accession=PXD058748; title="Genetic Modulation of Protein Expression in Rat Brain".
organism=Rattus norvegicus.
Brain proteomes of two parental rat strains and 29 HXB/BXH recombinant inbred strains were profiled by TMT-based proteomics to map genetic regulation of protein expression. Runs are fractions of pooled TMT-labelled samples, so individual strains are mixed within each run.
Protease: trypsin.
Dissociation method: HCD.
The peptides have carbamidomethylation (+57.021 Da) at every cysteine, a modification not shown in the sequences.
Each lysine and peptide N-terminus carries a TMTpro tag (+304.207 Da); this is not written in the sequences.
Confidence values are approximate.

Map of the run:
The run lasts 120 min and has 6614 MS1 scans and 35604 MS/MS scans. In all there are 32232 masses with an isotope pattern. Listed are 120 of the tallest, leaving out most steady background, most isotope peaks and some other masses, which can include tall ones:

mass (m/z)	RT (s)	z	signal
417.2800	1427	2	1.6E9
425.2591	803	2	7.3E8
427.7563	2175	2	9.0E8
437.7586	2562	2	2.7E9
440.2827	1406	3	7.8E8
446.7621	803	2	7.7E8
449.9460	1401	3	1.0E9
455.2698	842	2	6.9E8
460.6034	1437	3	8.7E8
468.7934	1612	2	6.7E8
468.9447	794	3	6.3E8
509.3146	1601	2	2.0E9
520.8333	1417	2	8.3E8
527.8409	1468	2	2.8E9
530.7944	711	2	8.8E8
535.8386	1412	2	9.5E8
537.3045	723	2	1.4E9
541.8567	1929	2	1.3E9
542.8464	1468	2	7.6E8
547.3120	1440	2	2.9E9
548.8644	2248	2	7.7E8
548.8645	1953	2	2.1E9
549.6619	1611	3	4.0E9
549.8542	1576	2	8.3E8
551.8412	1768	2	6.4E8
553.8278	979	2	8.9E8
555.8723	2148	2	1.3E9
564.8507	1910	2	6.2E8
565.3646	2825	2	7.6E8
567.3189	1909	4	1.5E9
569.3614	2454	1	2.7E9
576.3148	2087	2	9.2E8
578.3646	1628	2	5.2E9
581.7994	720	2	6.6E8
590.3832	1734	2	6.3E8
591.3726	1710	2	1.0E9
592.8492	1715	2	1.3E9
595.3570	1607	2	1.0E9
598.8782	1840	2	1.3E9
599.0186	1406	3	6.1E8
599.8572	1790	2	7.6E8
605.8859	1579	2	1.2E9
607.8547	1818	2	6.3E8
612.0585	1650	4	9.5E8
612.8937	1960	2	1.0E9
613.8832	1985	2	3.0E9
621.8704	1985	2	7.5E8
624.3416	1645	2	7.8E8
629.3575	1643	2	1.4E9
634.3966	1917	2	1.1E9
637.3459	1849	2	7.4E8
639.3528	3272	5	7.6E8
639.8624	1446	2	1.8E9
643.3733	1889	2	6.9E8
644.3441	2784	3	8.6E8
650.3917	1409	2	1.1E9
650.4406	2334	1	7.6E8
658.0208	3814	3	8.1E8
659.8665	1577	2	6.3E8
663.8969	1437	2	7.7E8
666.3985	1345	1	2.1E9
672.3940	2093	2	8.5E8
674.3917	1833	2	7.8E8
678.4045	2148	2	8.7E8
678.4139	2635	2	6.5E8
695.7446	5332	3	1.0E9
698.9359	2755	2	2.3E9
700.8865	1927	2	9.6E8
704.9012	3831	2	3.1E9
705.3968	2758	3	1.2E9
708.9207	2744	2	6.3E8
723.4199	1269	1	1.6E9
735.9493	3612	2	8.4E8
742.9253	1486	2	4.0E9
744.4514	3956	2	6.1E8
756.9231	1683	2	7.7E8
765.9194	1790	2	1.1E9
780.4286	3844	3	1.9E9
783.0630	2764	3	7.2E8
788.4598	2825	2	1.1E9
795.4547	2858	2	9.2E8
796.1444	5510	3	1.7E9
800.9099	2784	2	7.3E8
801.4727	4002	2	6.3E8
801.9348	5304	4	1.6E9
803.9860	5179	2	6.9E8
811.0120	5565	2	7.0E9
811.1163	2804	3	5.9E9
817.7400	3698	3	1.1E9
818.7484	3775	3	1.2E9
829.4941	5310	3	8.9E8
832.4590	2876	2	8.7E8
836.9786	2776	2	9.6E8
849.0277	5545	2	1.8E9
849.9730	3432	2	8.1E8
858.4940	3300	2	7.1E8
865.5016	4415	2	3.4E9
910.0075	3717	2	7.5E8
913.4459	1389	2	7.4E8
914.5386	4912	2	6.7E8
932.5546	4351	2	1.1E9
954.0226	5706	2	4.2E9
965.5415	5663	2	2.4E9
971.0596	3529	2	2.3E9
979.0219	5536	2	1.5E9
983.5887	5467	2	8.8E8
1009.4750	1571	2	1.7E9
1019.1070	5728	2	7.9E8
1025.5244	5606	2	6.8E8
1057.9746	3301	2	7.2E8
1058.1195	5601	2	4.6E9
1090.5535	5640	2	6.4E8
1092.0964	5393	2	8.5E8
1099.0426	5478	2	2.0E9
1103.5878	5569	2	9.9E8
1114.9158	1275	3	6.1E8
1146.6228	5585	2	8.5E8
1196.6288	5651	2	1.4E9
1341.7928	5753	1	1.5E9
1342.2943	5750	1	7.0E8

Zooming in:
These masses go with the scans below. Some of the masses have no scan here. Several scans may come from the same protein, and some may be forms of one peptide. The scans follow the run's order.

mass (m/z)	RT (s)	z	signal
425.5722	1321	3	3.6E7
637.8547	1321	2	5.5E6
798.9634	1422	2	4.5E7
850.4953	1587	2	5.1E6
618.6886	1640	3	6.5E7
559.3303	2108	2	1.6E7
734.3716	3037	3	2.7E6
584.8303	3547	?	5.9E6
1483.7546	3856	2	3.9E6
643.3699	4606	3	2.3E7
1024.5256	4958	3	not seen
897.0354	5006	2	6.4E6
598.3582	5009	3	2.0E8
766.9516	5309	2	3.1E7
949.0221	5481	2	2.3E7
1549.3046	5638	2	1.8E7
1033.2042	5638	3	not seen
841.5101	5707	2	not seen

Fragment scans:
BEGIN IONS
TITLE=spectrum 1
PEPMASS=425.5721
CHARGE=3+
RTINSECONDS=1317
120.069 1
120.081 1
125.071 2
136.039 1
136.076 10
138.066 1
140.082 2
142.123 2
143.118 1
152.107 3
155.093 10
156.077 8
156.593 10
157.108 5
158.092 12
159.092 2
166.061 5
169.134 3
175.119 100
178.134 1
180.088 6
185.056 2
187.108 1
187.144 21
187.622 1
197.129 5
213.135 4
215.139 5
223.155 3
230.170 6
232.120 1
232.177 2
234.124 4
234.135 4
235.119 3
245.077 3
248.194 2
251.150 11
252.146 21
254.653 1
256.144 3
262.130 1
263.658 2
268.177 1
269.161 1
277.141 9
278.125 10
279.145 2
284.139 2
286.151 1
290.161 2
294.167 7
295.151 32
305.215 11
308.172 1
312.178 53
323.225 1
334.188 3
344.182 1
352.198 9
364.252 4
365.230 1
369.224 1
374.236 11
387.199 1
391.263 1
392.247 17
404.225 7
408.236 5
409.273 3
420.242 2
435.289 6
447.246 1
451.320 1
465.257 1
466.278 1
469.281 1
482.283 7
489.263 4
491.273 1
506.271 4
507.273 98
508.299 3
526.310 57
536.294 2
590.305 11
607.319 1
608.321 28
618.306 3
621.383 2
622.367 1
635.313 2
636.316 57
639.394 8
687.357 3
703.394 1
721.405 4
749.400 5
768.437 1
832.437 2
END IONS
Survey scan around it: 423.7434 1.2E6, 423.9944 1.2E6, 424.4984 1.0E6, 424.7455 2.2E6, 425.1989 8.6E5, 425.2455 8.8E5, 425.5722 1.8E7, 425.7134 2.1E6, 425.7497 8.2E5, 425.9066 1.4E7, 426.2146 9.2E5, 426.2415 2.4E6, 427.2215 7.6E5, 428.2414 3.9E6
Best match: SDELTIHR, almost certain, 99%
Identified fragments:
156.593  y2++
157.108  y1-H2O
158.092  y1-NH3
175.119  y1
187.144  int LT-CO
197.129  int LT-H2O
213.135  y3++
215.139  int LT
223.155  int IH-CO
245.077  int DE
251.150  int IH
254.653  y4-H2O++
263.658  y4++
294.167  y2-H2O
295.151  y2-NH3
305.215  cleaved tag
312.178  y2
334.188  int TIH-H2O
344.182  int ELT
352.198  int TIH
364.252  a1
392.247  b1
408.236  y3-NH3
489.263  b2-H2O
507.273  b2
508.299  y4-H2O
526.310  y4
608.321  a3
618.306  b3-H2O
621.383  y5-H2O
622.367  y5-NH3
636.316  b3
639.394  y5
721.405  a4
749.400  b4
768.437  y6
832.437  b5-H2O

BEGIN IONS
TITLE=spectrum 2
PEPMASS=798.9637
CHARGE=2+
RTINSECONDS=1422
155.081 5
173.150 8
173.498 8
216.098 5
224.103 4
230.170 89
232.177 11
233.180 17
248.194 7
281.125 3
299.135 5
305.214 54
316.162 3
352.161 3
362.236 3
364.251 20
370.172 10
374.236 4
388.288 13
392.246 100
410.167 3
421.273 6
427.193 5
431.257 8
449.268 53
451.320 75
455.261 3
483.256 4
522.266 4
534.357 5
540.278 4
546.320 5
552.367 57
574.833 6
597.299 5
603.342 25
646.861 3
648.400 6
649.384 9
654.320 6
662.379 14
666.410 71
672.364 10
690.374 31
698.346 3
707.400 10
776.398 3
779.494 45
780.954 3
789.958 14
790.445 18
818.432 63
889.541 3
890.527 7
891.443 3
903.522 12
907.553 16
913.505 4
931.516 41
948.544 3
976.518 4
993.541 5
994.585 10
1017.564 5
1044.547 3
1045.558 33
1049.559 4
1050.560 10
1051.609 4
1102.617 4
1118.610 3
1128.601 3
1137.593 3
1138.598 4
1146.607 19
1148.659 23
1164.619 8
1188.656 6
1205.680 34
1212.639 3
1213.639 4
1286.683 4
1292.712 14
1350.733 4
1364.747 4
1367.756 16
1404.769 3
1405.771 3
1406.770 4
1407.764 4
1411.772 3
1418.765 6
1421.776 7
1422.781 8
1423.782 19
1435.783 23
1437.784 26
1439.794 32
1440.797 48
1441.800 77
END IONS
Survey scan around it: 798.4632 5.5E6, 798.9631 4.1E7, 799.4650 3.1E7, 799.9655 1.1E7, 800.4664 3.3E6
Best match: SGPGSQLNTK, almost certain, 99%
Identified fragments:
155.081  int GP
216.098  int SQ
299.135  int GPGS
305.214  cleaved tag
364.251  a1
370.172  int PGSQ
392.246  b1
421.273  a2
431.257  b2-H2O
449.268  b2
451.320  y1
483.256  int PGSQL
534.357  y2-H2O
546.320  b3
552.367  y2
574.833  y8++
597.299  int PGSQLN
603.342  b4
648.400  y3-H2O
649.384  y3-NH3
662.379  a5
666.410  y3
672.364  b5-H2O
690.374  b5
779.494  y4
789.958  prec-H2O++
790.445  prec-NH3++
818.432  b6
889.541  y5-H2O
890.527  y5-NH3
903.522  a7
907.553  y5
913.505  b7-H2O
931.516  b7
994.585  y6
1017.564  a8
1045.558  b8
1051.609  y7
1118.610  a9
1128.601  b9-H2O
1146.607  b9
1148.659  y8
1188.656  y9-NH3
1205.680  y9

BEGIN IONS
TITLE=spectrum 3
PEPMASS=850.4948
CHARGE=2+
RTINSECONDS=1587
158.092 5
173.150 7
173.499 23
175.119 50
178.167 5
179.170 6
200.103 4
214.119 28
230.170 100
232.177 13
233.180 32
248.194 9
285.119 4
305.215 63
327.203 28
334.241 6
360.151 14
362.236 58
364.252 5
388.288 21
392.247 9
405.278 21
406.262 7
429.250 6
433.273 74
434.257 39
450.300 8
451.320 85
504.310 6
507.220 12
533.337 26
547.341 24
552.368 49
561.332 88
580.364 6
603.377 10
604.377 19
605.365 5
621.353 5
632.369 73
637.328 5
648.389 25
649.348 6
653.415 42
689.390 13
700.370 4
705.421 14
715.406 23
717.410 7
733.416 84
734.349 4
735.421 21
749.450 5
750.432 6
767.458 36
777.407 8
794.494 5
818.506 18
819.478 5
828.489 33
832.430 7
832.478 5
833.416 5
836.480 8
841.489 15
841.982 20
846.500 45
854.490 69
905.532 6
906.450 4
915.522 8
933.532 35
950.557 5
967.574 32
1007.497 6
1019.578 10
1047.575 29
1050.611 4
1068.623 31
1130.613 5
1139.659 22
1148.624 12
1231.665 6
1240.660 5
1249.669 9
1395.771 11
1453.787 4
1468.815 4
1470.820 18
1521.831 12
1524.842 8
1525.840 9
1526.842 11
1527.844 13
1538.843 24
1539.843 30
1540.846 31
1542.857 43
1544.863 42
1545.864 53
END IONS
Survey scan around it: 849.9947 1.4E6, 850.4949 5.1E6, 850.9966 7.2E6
Best match: GAQATLSNTTK, almost certain, 99%
Identified fragments:
200.103  int AQ
305.215  cleaved tag
334.241  a1
362.236  b1
405.278  a2
433.273  b2
451.320  y1
533.337  a3
552.368  y2
561.332  b3
604.377  a4
632.369  b4
653.415  y3
705.421  a5
715.406  b5-H2O
733.416  b5
749.450  y4-H2O
750.432  y4-NH3
767.458  y4
818.506  a6
828.489  b6-H2O
836.480  y5-H2O
841.489  prec-H2O++
841.982  prec-NH3++
846.500  b6
854.490  y5
905.532  a7
915.522  b7-H2O
933.532  b7
950.557  y6-NH3
967.574  y6
1019.578  a8
1047.575  b8
1050.611  y7-H2O
1068.623  y7
1130.613  b9-H2O
1139.659  y8
1148.624  b9
1231.665  b10-H2O
1249.669  b10

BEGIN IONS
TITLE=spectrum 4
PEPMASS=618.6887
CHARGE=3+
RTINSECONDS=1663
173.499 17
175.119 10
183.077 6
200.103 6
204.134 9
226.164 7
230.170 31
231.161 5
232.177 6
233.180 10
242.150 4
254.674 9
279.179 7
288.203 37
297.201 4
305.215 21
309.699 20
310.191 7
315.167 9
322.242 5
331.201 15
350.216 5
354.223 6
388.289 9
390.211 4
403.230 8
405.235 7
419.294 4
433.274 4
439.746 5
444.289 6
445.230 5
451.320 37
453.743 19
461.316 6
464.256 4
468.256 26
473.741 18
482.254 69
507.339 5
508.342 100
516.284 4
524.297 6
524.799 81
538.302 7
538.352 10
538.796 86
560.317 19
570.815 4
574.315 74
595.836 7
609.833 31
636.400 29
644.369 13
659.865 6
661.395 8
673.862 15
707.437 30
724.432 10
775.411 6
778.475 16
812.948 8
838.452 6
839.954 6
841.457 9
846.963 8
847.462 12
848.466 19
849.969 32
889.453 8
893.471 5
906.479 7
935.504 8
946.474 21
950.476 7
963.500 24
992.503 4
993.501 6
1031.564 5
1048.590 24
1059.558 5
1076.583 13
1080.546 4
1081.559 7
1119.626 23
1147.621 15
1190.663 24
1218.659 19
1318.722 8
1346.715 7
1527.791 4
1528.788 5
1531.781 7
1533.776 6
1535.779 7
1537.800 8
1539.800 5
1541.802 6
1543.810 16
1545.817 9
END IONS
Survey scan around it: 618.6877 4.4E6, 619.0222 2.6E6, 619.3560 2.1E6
Best match: RAEMNGLAAQGK, almost certain, 99%
Identified fragments:
200.103  int AQ
226.164  y1++
231.161  b1++
242.150  int GLA
254.674  y2++
305.215  cleaved tag
310.191  y3-NH3++
331.201  b3++
354.223  y4++
445.230  b5-NH3++
451.320  y1
453.743  b5++
461.316  b1
473.741  b6-NH3++
482.254  b6++
508.342  y2
538.796  b7++
574.315  b8++
609.833  b9++
636.400  y3
644.369  b3-NH3
661.395  b3
673.862  b10++
707.437  y4
775.411  b4-NH3
778.475  y5
889.453  b5-NH3
906.479  b5
935.504  a6
946.474  b6-NH3
963.500  b6
1048.590  a7
1059.558  b7-NH3
1076.583  b7
1119.626  a8
1147.621  b8
1190.663  a9
1218.659  b9
1318.722  a10
1346.715  b10

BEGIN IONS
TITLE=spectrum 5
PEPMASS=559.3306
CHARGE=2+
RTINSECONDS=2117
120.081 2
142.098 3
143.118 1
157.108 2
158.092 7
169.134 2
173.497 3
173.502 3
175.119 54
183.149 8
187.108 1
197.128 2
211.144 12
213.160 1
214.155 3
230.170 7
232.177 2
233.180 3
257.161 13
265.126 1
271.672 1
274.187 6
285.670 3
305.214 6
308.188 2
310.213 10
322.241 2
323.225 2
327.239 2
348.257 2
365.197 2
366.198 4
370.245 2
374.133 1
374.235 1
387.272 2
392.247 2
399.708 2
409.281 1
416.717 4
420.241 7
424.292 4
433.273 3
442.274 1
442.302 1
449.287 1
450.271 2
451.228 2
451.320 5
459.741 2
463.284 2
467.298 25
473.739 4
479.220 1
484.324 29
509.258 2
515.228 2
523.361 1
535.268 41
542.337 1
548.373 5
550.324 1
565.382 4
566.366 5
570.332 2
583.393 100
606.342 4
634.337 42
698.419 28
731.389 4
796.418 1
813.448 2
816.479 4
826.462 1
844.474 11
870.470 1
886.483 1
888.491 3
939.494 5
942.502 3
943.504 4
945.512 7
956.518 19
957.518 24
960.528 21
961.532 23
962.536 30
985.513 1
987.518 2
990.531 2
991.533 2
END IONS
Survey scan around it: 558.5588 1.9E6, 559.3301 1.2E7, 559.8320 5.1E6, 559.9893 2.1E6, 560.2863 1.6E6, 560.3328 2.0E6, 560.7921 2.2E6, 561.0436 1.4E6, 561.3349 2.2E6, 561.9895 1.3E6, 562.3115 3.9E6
Best match: DDVPLVR, almost certain, 99%
Identified fragments:
157.108  y1-H2O
158.092  y1-NH3
169.134  int VP-CO
175.119  y1
183.149  int PL-CO
197.128  int VP
211.144  int PL
213.160  int LV
257.161  y2-NH3
274.187  y2
305.214  cleaved tag
310.213  int VPL
370.245  y3-NH3
387.272  y3
392.247  a1
409.281  int VPLV
420.241  b1
467.298  y4-NH3
484.324  y4
535.268  b2
550.324  prec-H2O++
566.366  y5-NH3
583.393  y5
606.342  a3
634.337  b3
698.419  y6
731.389  b4
816.479  a5
826.462  b5-H2O
844.474  b5

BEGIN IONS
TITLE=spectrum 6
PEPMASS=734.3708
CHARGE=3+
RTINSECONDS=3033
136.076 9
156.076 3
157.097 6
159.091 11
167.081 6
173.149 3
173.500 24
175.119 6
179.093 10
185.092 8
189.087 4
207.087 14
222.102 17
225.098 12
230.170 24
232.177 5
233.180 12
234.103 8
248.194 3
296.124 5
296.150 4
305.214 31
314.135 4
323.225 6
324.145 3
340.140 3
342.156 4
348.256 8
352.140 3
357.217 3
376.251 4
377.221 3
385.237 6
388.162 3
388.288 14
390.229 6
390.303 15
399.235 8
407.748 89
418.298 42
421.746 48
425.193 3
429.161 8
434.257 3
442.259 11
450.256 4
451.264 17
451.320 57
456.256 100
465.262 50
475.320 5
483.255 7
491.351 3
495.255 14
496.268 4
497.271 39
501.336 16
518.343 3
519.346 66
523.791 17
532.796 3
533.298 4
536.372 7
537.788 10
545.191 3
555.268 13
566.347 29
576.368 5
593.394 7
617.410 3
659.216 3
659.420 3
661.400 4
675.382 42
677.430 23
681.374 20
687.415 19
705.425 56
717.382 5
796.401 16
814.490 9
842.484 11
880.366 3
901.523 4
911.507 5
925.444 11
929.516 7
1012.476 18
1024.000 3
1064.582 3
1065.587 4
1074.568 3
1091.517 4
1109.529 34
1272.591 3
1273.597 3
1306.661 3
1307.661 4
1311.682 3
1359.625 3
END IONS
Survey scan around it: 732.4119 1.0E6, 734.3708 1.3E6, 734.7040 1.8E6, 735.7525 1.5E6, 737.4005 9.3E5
Best match: LTWHSYPSEDDDK, almost certain, 99%
Identified fragments:
136.076  imm. Y
157.097  int PS-CO
159.091  imm. W
167.081  int PS-H2O
185.092  int PS
207.087  int HS-H2O
225.098  int HS
296.124  int PSE-H2O
296.150  int WH-CO
305.214  cleaved tag
314.135  int PSE
324.145  int WH
388.162  int HSY
390.303  a1
418.298  b1
421.746  b4++
425.193  int TWH
429.161  int PSED
451.320  y1
456.256  b5-H2O++
465.262  b5++
491.351  a2
501.336  b2-H2O
519.346  b2
537.788  b6-H2O++
555.268  y7++
566.347  y2
659.216  int PSEDDD
677.430  a3
681.374  y3
687.415  b3-H2O
705.425  b3
796.401  y4
814.490  a4
842.484  b4
901.523  a5
911.507  b5-H2O
925.444  y5
929.516  b5
1012.476  y6
1074.568  b6-H2O
1091.517  y7-H2O
1109.529  y7
1272.591  y8
1273.597  y8 M+1
1359.625  y9

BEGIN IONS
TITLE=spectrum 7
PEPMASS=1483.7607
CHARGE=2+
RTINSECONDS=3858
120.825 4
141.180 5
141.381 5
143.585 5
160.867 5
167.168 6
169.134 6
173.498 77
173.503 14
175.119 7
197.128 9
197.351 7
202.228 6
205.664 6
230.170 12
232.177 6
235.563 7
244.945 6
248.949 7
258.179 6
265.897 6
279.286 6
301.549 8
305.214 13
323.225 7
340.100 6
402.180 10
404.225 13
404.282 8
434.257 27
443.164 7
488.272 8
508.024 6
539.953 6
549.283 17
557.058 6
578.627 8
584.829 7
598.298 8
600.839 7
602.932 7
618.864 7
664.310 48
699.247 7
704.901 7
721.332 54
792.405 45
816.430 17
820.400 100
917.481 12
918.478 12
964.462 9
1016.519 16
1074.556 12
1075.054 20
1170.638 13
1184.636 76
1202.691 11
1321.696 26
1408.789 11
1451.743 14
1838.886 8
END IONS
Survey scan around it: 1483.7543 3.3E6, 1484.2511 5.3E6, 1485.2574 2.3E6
Best match: EDDGVPVICQVEHPAVTGNLQTQR, highly likely, 90%
Identified fragments:
169.134  int VP-CO
175.119  y1
197.128  int VP
305.214  cleaved tag
402.180  int ICQ
404.225  y3
434.257  b1
549.283  b2
598.298  int PVICQ
664.310  b3
721.332  b4
792.405  a5
816.430  y7
820.400  b5
917.481  y8
918.478  y8 M+1
1016.519  b7
1184.636  y11
1321.696  y12

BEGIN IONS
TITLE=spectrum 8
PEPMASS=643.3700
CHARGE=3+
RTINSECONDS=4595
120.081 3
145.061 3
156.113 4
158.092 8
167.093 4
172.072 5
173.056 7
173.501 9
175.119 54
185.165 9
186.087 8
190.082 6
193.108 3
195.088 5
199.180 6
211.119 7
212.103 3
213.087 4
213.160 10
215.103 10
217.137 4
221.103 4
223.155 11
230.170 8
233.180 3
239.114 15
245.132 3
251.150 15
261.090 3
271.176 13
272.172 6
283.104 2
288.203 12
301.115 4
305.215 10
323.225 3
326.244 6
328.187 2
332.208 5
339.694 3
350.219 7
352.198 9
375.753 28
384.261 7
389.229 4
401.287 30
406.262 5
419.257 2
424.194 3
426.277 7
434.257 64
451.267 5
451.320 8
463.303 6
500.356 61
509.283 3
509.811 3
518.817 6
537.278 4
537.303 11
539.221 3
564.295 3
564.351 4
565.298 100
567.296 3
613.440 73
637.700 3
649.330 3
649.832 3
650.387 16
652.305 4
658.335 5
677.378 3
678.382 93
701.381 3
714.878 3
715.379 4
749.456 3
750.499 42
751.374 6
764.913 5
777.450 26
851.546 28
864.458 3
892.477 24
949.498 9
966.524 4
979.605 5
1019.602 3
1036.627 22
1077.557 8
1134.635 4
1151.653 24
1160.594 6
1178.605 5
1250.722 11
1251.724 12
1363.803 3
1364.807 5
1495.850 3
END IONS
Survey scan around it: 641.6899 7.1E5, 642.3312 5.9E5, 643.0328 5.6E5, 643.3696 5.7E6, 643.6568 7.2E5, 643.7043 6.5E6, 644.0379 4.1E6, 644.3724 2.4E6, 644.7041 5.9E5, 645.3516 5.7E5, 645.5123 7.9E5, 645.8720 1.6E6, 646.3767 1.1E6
Best match: EMLVDGQTHLVLIR, almost certain, 99%
Identified fragments:
145.061  int DG-CO
158.092  y1-NH3
173.056  int DG
175.119  y1
185.165  int LV-CO
186.087  int GQ
211.119  int TH-CO
213.160  int LV
215.103  int VD
217.137  int ML-CO
221.103  int TH-H2O
223.155  int HL-CO
239.114  int TH
245.132  int ML
251.150  int HL
271.176  y2-NH3
288.203  y2
301.115  int DGQ
305.215  cleaved tag
326.244  int LVL
328.187  int LVD
350.219  int HLV
352.198  int THL
375.753  y6++
384.261  y3-NH3
401.287  y3
406.262  a1
424.194  int GQTH
426.277  y7++
434.257  b1
451.267  int THLV
463.303  int HLVL
500.356  y4
509.811  y9-H2O++
518.817  y9++
537.303  a2
565.298  b2
613.440  y5
637.700  prec-NH3+++
649.330  b9-H2O++
649.832  b9-H2O++ M+1
650.387  a3
658.335  b9++
678.382  b3
714.878  b10++
715.379  b10++ M+1
749.456  a4
750.499  y6
777.450  b4
851.546  y7
892.477  b5
949.498  b6
979.605  y8
1019.602  y9-NH3
1036.627  y9
1077.557  b7
1134.635  y10-NH3
1151.653  y10
1160.594  b8-H2O
1178.605  b8
1250.722  y11
1251.724  y11 M+1
1363.803  y12
1364.807  y12 M+1

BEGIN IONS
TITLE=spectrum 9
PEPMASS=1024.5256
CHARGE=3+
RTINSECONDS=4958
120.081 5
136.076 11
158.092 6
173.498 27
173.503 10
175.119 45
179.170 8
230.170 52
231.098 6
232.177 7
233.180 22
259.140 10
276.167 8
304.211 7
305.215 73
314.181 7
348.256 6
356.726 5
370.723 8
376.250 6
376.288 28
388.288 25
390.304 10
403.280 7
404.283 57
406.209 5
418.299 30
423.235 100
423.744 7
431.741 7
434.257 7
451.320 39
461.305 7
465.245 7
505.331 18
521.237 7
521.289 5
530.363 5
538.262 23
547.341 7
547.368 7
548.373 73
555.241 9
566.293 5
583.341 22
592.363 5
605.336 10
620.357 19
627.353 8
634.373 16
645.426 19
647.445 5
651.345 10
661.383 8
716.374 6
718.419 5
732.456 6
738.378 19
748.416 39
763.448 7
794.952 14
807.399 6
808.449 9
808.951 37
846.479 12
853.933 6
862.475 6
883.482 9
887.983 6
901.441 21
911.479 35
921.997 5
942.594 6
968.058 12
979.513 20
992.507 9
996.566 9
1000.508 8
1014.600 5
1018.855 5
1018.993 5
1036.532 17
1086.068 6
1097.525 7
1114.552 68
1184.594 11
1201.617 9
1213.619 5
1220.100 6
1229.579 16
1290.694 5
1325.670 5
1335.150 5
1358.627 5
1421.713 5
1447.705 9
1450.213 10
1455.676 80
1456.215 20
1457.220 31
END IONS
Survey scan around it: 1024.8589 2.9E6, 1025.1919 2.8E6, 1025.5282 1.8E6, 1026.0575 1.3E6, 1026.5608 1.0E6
Best match: VTENYLCKPEDNVYSIDFTR, almost certain, 99%
Identified fragments:
120.081  imm. F
136.076  imm. Y
158.092  y1-NH3
175.119  y1
231.098  int TE
259.140  y2-NH3
276.167  y2
305.215  cleaved tag
376.288  a1
404.283  b1
406.209  y3-NH3
423.235  y3
505.331  b2
521.237  y4-NH3
530.363  int KP
538.262  y4
555.241  int PEDNV
634.373  b3
651.345  y5
738.378  y6
748.416  b4
808.951  b8++
883.482  a5
901.441  y7
911.479  b5
921.997  b10++
979.513  b11++
1000.508  y8
1018.855  prec-NH3+++
1036.532  b12++
1086.068  b13++
1097.525  y9-NH3
1114.552  y9
1184.594  b7
1229.579  y10
1358.627  y11
1455.676  y12

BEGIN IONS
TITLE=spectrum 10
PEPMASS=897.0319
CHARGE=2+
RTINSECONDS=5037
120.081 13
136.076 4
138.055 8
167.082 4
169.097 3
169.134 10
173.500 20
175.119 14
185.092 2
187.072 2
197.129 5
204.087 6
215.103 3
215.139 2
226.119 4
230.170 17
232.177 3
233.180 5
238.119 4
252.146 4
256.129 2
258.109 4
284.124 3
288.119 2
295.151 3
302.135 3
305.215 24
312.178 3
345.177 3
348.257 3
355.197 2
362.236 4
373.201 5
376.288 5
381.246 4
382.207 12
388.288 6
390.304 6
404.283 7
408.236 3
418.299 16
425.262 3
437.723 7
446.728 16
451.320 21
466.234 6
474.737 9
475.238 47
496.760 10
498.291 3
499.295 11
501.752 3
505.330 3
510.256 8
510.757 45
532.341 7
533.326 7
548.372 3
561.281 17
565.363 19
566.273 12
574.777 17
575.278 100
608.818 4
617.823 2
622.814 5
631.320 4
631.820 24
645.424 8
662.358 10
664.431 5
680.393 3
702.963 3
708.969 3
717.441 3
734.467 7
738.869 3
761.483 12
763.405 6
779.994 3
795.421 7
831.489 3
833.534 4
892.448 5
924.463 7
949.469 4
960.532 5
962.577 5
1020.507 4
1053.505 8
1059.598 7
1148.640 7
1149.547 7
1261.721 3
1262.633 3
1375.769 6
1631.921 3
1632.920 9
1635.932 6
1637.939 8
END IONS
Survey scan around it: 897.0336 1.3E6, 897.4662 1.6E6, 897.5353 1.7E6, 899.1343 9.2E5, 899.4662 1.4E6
Best match: LNLGEEVPVIIHR, highly likely, 90%
Identified fragments:
175.119  y1
295.151  y2-NH3
305.215  cleaved tag
312.178  y2
390.304  a1
408.236  y3-NH3
418.299  b1
425.262  y3
532.341  b2
645.424  b3
717.441  y6-NH3
734.467  y6
831.489  b5
833.534  y7
960.532  b6
962.577  y8
1059.598  b7
1148.640  y10
1261.721  y11
1375.769  y12

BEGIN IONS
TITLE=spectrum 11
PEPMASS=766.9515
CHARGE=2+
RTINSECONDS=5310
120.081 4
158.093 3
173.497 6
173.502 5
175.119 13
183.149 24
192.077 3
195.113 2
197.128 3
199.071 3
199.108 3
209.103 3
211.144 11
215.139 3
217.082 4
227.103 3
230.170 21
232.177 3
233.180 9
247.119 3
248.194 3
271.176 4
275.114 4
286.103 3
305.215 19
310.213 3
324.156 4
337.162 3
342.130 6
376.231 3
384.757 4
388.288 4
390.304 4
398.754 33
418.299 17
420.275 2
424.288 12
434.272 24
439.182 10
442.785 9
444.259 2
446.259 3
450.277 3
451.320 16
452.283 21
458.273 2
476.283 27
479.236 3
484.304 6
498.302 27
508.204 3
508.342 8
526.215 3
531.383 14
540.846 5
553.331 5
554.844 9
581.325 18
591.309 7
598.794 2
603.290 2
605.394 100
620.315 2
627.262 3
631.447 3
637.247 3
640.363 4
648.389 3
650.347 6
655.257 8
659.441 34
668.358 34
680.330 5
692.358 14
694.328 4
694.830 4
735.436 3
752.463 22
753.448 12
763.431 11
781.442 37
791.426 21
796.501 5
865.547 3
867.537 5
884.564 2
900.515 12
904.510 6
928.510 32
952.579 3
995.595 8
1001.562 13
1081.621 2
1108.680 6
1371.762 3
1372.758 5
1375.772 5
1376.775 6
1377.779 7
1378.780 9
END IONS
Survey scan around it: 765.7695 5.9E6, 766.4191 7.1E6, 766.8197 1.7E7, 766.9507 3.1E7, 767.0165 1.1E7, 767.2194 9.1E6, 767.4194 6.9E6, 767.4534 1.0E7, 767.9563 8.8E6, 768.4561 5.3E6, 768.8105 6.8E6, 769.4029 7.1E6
Best match: FESLFPGK, almost certain, 99%
Identified fragments:
120.081  imm. F
305.215  cleaved tag
424.288  a1
451.320  y1
452.283  b1
508.342  y2
553.331  a2
581.325  b2
605.394  y3
640.363  a3
650.347  b3-H2O
668.358  b3
735.436  y4-NH3
752.463  y4
753.448  a4
763.431  b4-H2O
781.442  b4
865.547  y5
900.515  a5
928.510  b5
952.579  y6
1081.621  y7

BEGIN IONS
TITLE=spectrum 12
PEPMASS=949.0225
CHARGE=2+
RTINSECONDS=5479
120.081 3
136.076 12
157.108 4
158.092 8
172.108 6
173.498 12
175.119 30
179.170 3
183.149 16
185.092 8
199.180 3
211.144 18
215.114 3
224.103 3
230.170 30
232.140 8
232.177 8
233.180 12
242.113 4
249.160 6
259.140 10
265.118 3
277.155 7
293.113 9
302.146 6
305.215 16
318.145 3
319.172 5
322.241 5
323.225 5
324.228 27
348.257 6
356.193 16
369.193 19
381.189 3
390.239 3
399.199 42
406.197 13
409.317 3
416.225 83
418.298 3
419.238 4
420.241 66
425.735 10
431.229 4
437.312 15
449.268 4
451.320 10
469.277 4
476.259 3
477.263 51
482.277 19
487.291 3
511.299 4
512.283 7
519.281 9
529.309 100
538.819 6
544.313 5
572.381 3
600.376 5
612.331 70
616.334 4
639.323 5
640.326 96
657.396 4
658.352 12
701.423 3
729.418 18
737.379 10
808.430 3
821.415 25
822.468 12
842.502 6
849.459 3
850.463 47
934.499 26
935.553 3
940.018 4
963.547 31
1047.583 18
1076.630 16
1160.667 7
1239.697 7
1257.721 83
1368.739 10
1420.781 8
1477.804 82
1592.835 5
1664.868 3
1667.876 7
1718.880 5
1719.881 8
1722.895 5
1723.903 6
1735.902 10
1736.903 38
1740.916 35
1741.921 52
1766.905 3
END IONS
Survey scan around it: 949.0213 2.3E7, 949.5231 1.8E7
Best match: DGYPIILYEIPSGR, almost certain, 99%
Identified fragments:
136.076  imm. Y
157.108  y1-H2O
158.092  y1-NH3
175.119  y1
183.149  int PI-CO
185.092  int PS
211.144  int PI
215.114  y2-NH3
224.103  int PSG-H2O
232.140  y2
242.113  int PSG
249.160  int LY-CO
265.118  int YE-CO
277.155  int LY
293.113  int YE
302.146  y3-NH3
305.215  cleaved tag
318.145  int GYP
319.172  y3
324.228  int PII
390.239  int ILY
399.199  y4-NH3
406.197  int LYE
416.225  y4
420.241  b1
431.229  int GYPI
437.312  int PIIL
449.268  a2
477.263  b2
487.291  int YPII
511.299  y5-H2O
512.283  y5-NH3
519.281  int ILYE
529.309  y5
600.376  int PIILY
612.331  a3
640.326  b3
658.352  y6
729.418  int PIILYE
737.379  b4
821.415  y7
822.468  a5
850.463  b5
934.499  y8
935.553  a6
940.018  prec-H2O++
963.547  b6
1047.583  y9
1076.630  b7
1160.667  y10
1239.697  b8
1257.721  y11
1368.739  b9
1420.781  y12
1477.804  y13

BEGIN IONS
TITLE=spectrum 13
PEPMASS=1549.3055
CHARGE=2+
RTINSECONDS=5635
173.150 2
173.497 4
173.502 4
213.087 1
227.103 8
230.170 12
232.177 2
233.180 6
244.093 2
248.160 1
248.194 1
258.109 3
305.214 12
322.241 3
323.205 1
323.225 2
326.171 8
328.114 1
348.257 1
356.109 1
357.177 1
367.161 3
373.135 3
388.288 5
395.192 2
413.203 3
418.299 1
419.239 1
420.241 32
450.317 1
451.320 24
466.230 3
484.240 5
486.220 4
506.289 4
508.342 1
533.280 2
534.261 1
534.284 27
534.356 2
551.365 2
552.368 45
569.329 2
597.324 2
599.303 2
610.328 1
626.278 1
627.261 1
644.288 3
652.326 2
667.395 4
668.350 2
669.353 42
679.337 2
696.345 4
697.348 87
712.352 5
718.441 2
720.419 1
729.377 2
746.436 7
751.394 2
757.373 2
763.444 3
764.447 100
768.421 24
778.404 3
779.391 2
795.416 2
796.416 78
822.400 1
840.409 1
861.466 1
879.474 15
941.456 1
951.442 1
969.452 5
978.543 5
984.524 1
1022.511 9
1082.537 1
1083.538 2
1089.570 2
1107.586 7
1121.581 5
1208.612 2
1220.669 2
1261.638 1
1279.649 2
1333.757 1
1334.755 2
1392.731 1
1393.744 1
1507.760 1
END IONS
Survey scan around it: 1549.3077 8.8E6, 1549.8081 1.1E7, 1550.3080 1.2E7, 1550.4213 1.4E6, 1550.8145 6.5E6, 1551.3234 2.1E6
Best match: DNYVPEVSALDQEIIEVDPDTK, almost certain, 99%
Identified fragments:
213.087  int DP
227.103  int PE
244.093  int DQ
258.109  int QE
305.214  cleaved tag
326.171  int VPE
328.114  int DPD
357.177  int LDQ
373.135  int DQE
413.203  int PEVS
420.241  b1
451.320  y1
484.240  int PEVSA
486.220  int LDQE
506.289  a2
534.284  b2
534.356  y2-H2O
552.368  y2
597.324  int PEVSAL
667.395  y3
669.353  a3
679.337  b3-H2O
697.348  b3
746.436  y4-H2O
764.447  y4
768.421  a4
778.404  b4-H2O
779.391  b4-NH3
796.416  b4
861.466  y5-H2O
879.474  y5
978.543  y6
1022.511  b6
1089.570  y7-H2O
1107.586  y7
1121.581  b7
1208.612  b8
1220.669  y8
1261.638  b9-H2O
1279.649  b9
1333.757  y9
1334.755  y9 M+1
1392.731  b10
1393.744  b10 M+1
1507.760  b11

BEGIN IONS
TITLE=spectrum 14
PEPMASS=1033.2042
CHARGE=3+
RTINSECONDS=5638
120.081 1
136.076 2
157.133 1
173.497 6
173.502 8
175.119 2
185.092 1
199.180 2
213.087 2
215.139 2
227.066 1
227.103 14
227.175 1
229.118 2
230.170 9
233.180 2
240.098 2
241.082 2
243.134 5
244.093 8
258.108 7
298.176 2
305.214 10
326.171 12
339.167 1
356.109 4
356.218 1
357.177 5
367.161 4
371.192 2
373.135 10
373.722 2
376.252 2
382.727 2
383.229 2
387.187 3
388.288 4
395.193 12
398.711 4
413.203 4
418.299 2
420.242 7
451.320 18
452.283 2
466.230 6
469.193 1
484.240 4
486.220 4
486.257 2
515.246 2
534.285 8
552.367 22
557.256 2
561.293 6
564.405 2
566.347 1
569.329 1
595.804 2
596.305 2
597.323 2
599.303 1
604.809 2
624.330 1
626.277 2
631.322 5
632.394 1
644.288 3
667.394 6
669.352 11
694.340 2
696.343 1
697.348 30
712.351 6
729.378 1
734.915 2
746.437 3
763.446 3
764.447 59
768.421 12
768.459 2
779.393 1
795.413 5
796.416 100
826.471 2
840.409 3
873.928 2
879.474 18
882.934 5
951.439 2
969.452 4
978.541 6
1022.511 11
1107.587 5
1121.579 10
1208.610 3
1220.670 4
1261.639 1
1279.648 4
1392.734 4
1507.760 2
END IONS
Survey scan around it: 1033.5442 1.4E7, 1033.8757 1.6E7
The same neutral mass as scan 13, at another charge and at about the same time. Shared peaks include that scan's y1, y2, y3, y4, y5, y6, y7 and y8.
Best match: DNYVPEVSALDQEIIEVDPDTK, almost certain, 99%
Identified fragments:
136.076  imm. Y
185.092  int DP-CO
199.180  int II-CO
213.087  int DP
215.139  int EI-CO
227.103  int PE
227.175  int II
229.118  int EV
240.098  int QE-H2O
243.134  int EI
244.093  int DQ
258.108  int QE
305.214  cleaved tag
326.171  int VPE
356.218  int EII
357.177  int LDQ
371.192  int QEI
373.135  int DQE
373.722  y4-H2O++
382.727  y4++
387.187  int EVSA
413.203  int PEVS
420.242  b1
451.320  y1
484.240  int PEVSA
486.220  int LDQE
534.285  b2
552.367  y2
597.323  int PEVSAL
667.394  y3
669.352  a3
697.348  b3
746.437  y4-H2O
764.447  y4
768.421  a4
779.393  b4-NH3
796.416  b4
879.474  y5
978.541  y6
1022.511  b6
1107.587  y7
1121.579  b7
1208.610  b8
1220.670  y8
1261.639  b9-H2O
1279.648  b9
1392.734  b10
1507.760  b11

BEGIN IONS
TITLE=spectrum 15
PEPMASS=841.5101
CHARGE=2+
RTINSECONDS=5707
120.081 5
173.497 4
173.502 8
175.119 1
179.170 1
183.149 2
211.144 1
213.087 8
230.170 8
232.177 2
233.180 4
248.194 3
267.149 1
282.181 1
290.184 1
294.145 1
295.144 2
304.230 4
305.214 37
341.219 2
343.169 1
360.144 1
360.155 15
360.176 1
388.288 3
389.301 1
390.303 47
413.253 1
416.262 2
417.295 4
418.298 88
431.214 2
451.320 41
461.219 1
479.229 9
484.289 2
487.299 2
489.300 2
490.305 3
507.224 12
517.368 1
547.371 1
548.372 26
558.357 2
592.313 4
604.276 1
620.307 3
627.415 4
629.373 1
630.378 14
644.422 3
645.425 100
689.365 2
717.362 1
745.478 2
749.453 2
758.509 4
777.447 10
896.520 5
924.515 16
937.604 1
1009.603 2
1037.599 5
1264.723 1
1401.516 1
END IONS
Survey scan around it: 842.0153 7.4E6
Best match: IPDFFIPPK, almost certain, 99%
Identified fragments:
120.081  imm. F
183.149  int IP-CO
211.144  int IP
213.087  int PD
267.149  int FF-CO
295.144  int FF
305.214  cleaved tag
360.155  int PDF
390.303  a1
418.298  b1
451.320  y1
507.224  int PDFF
548.372  y2
620.307  int PDFFI
627.415  y3-H2O
630.378  b3
645.425  y3
717.362  int PDFFIP
749.453  a4
758.509  y4
777.447  b4
896.520  a5
924.515  b5
1009.603  a6
1037.599  b6
1264.723  y8

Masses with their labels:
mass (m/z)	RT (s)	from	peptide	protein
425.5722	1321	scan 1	SDELTIHR	Ahi1
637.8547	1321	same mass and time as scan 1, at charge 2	SDELTIHR	Ahi1
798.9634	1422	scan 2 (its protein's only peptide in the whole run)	SGPGSQLNTK	Itsn1 (rests on one peptide)
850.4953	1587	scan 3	GAQATLSNTTK	Flii
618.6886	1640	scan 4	RAEMNGLAAQGK	Aldoc
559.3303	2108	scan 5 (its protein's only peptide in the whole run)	DDVPLVR	Inpp5j (rests on one peptide)
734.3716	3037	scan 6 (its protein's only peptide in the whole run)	LTWHSYPSEDDDK	Cbx1 (rests on one peptide)
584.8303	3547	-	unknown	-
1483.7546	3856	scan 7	EDDGVPVICQVEHPAVTGNLQTQR	Cadm1
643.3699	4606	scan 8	EMLVDGQTHLVLIR	Agap2
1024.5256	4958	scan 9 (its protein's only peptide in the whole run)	VTENYLCKPEDNVYSIDFTR	Unc119b (rests on one peptide)
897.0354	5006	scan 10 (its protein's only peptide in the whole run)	LNLGEEVPVIIHR	Gdap1l1 (rests on one peptide)
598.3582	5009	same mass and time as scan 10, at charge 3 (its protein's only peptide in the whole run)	LNLGEEVPVIIHR	Gdap1l1 (rests on one peptide)
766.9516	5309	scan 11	FESLFPGK	Flii
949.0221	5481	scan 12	DGYPIILYEIPSGR	Ahi1
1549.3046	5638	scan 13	DNYVPEVSALDQEIIEVDPDTK	Rps17
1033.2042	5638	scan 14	DNYVPEVSALDQEIIEVDPDTK	Rps17
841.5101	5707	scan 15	IPDFFIPPK	C2cd4c

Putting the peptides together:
- Scans 1 and 12: 2 peptides of Jouberin (Ahi1, Q6DTM3). These scans cover residues 483-496 and 919-926 of its 1047 residues.
- Scans 3 and 11: 2 peptides of Protein flightless-1 homolog (Flii, Q5RKI5). These scans cover residues 661-671 and 1010-1017 of its 1270 residues.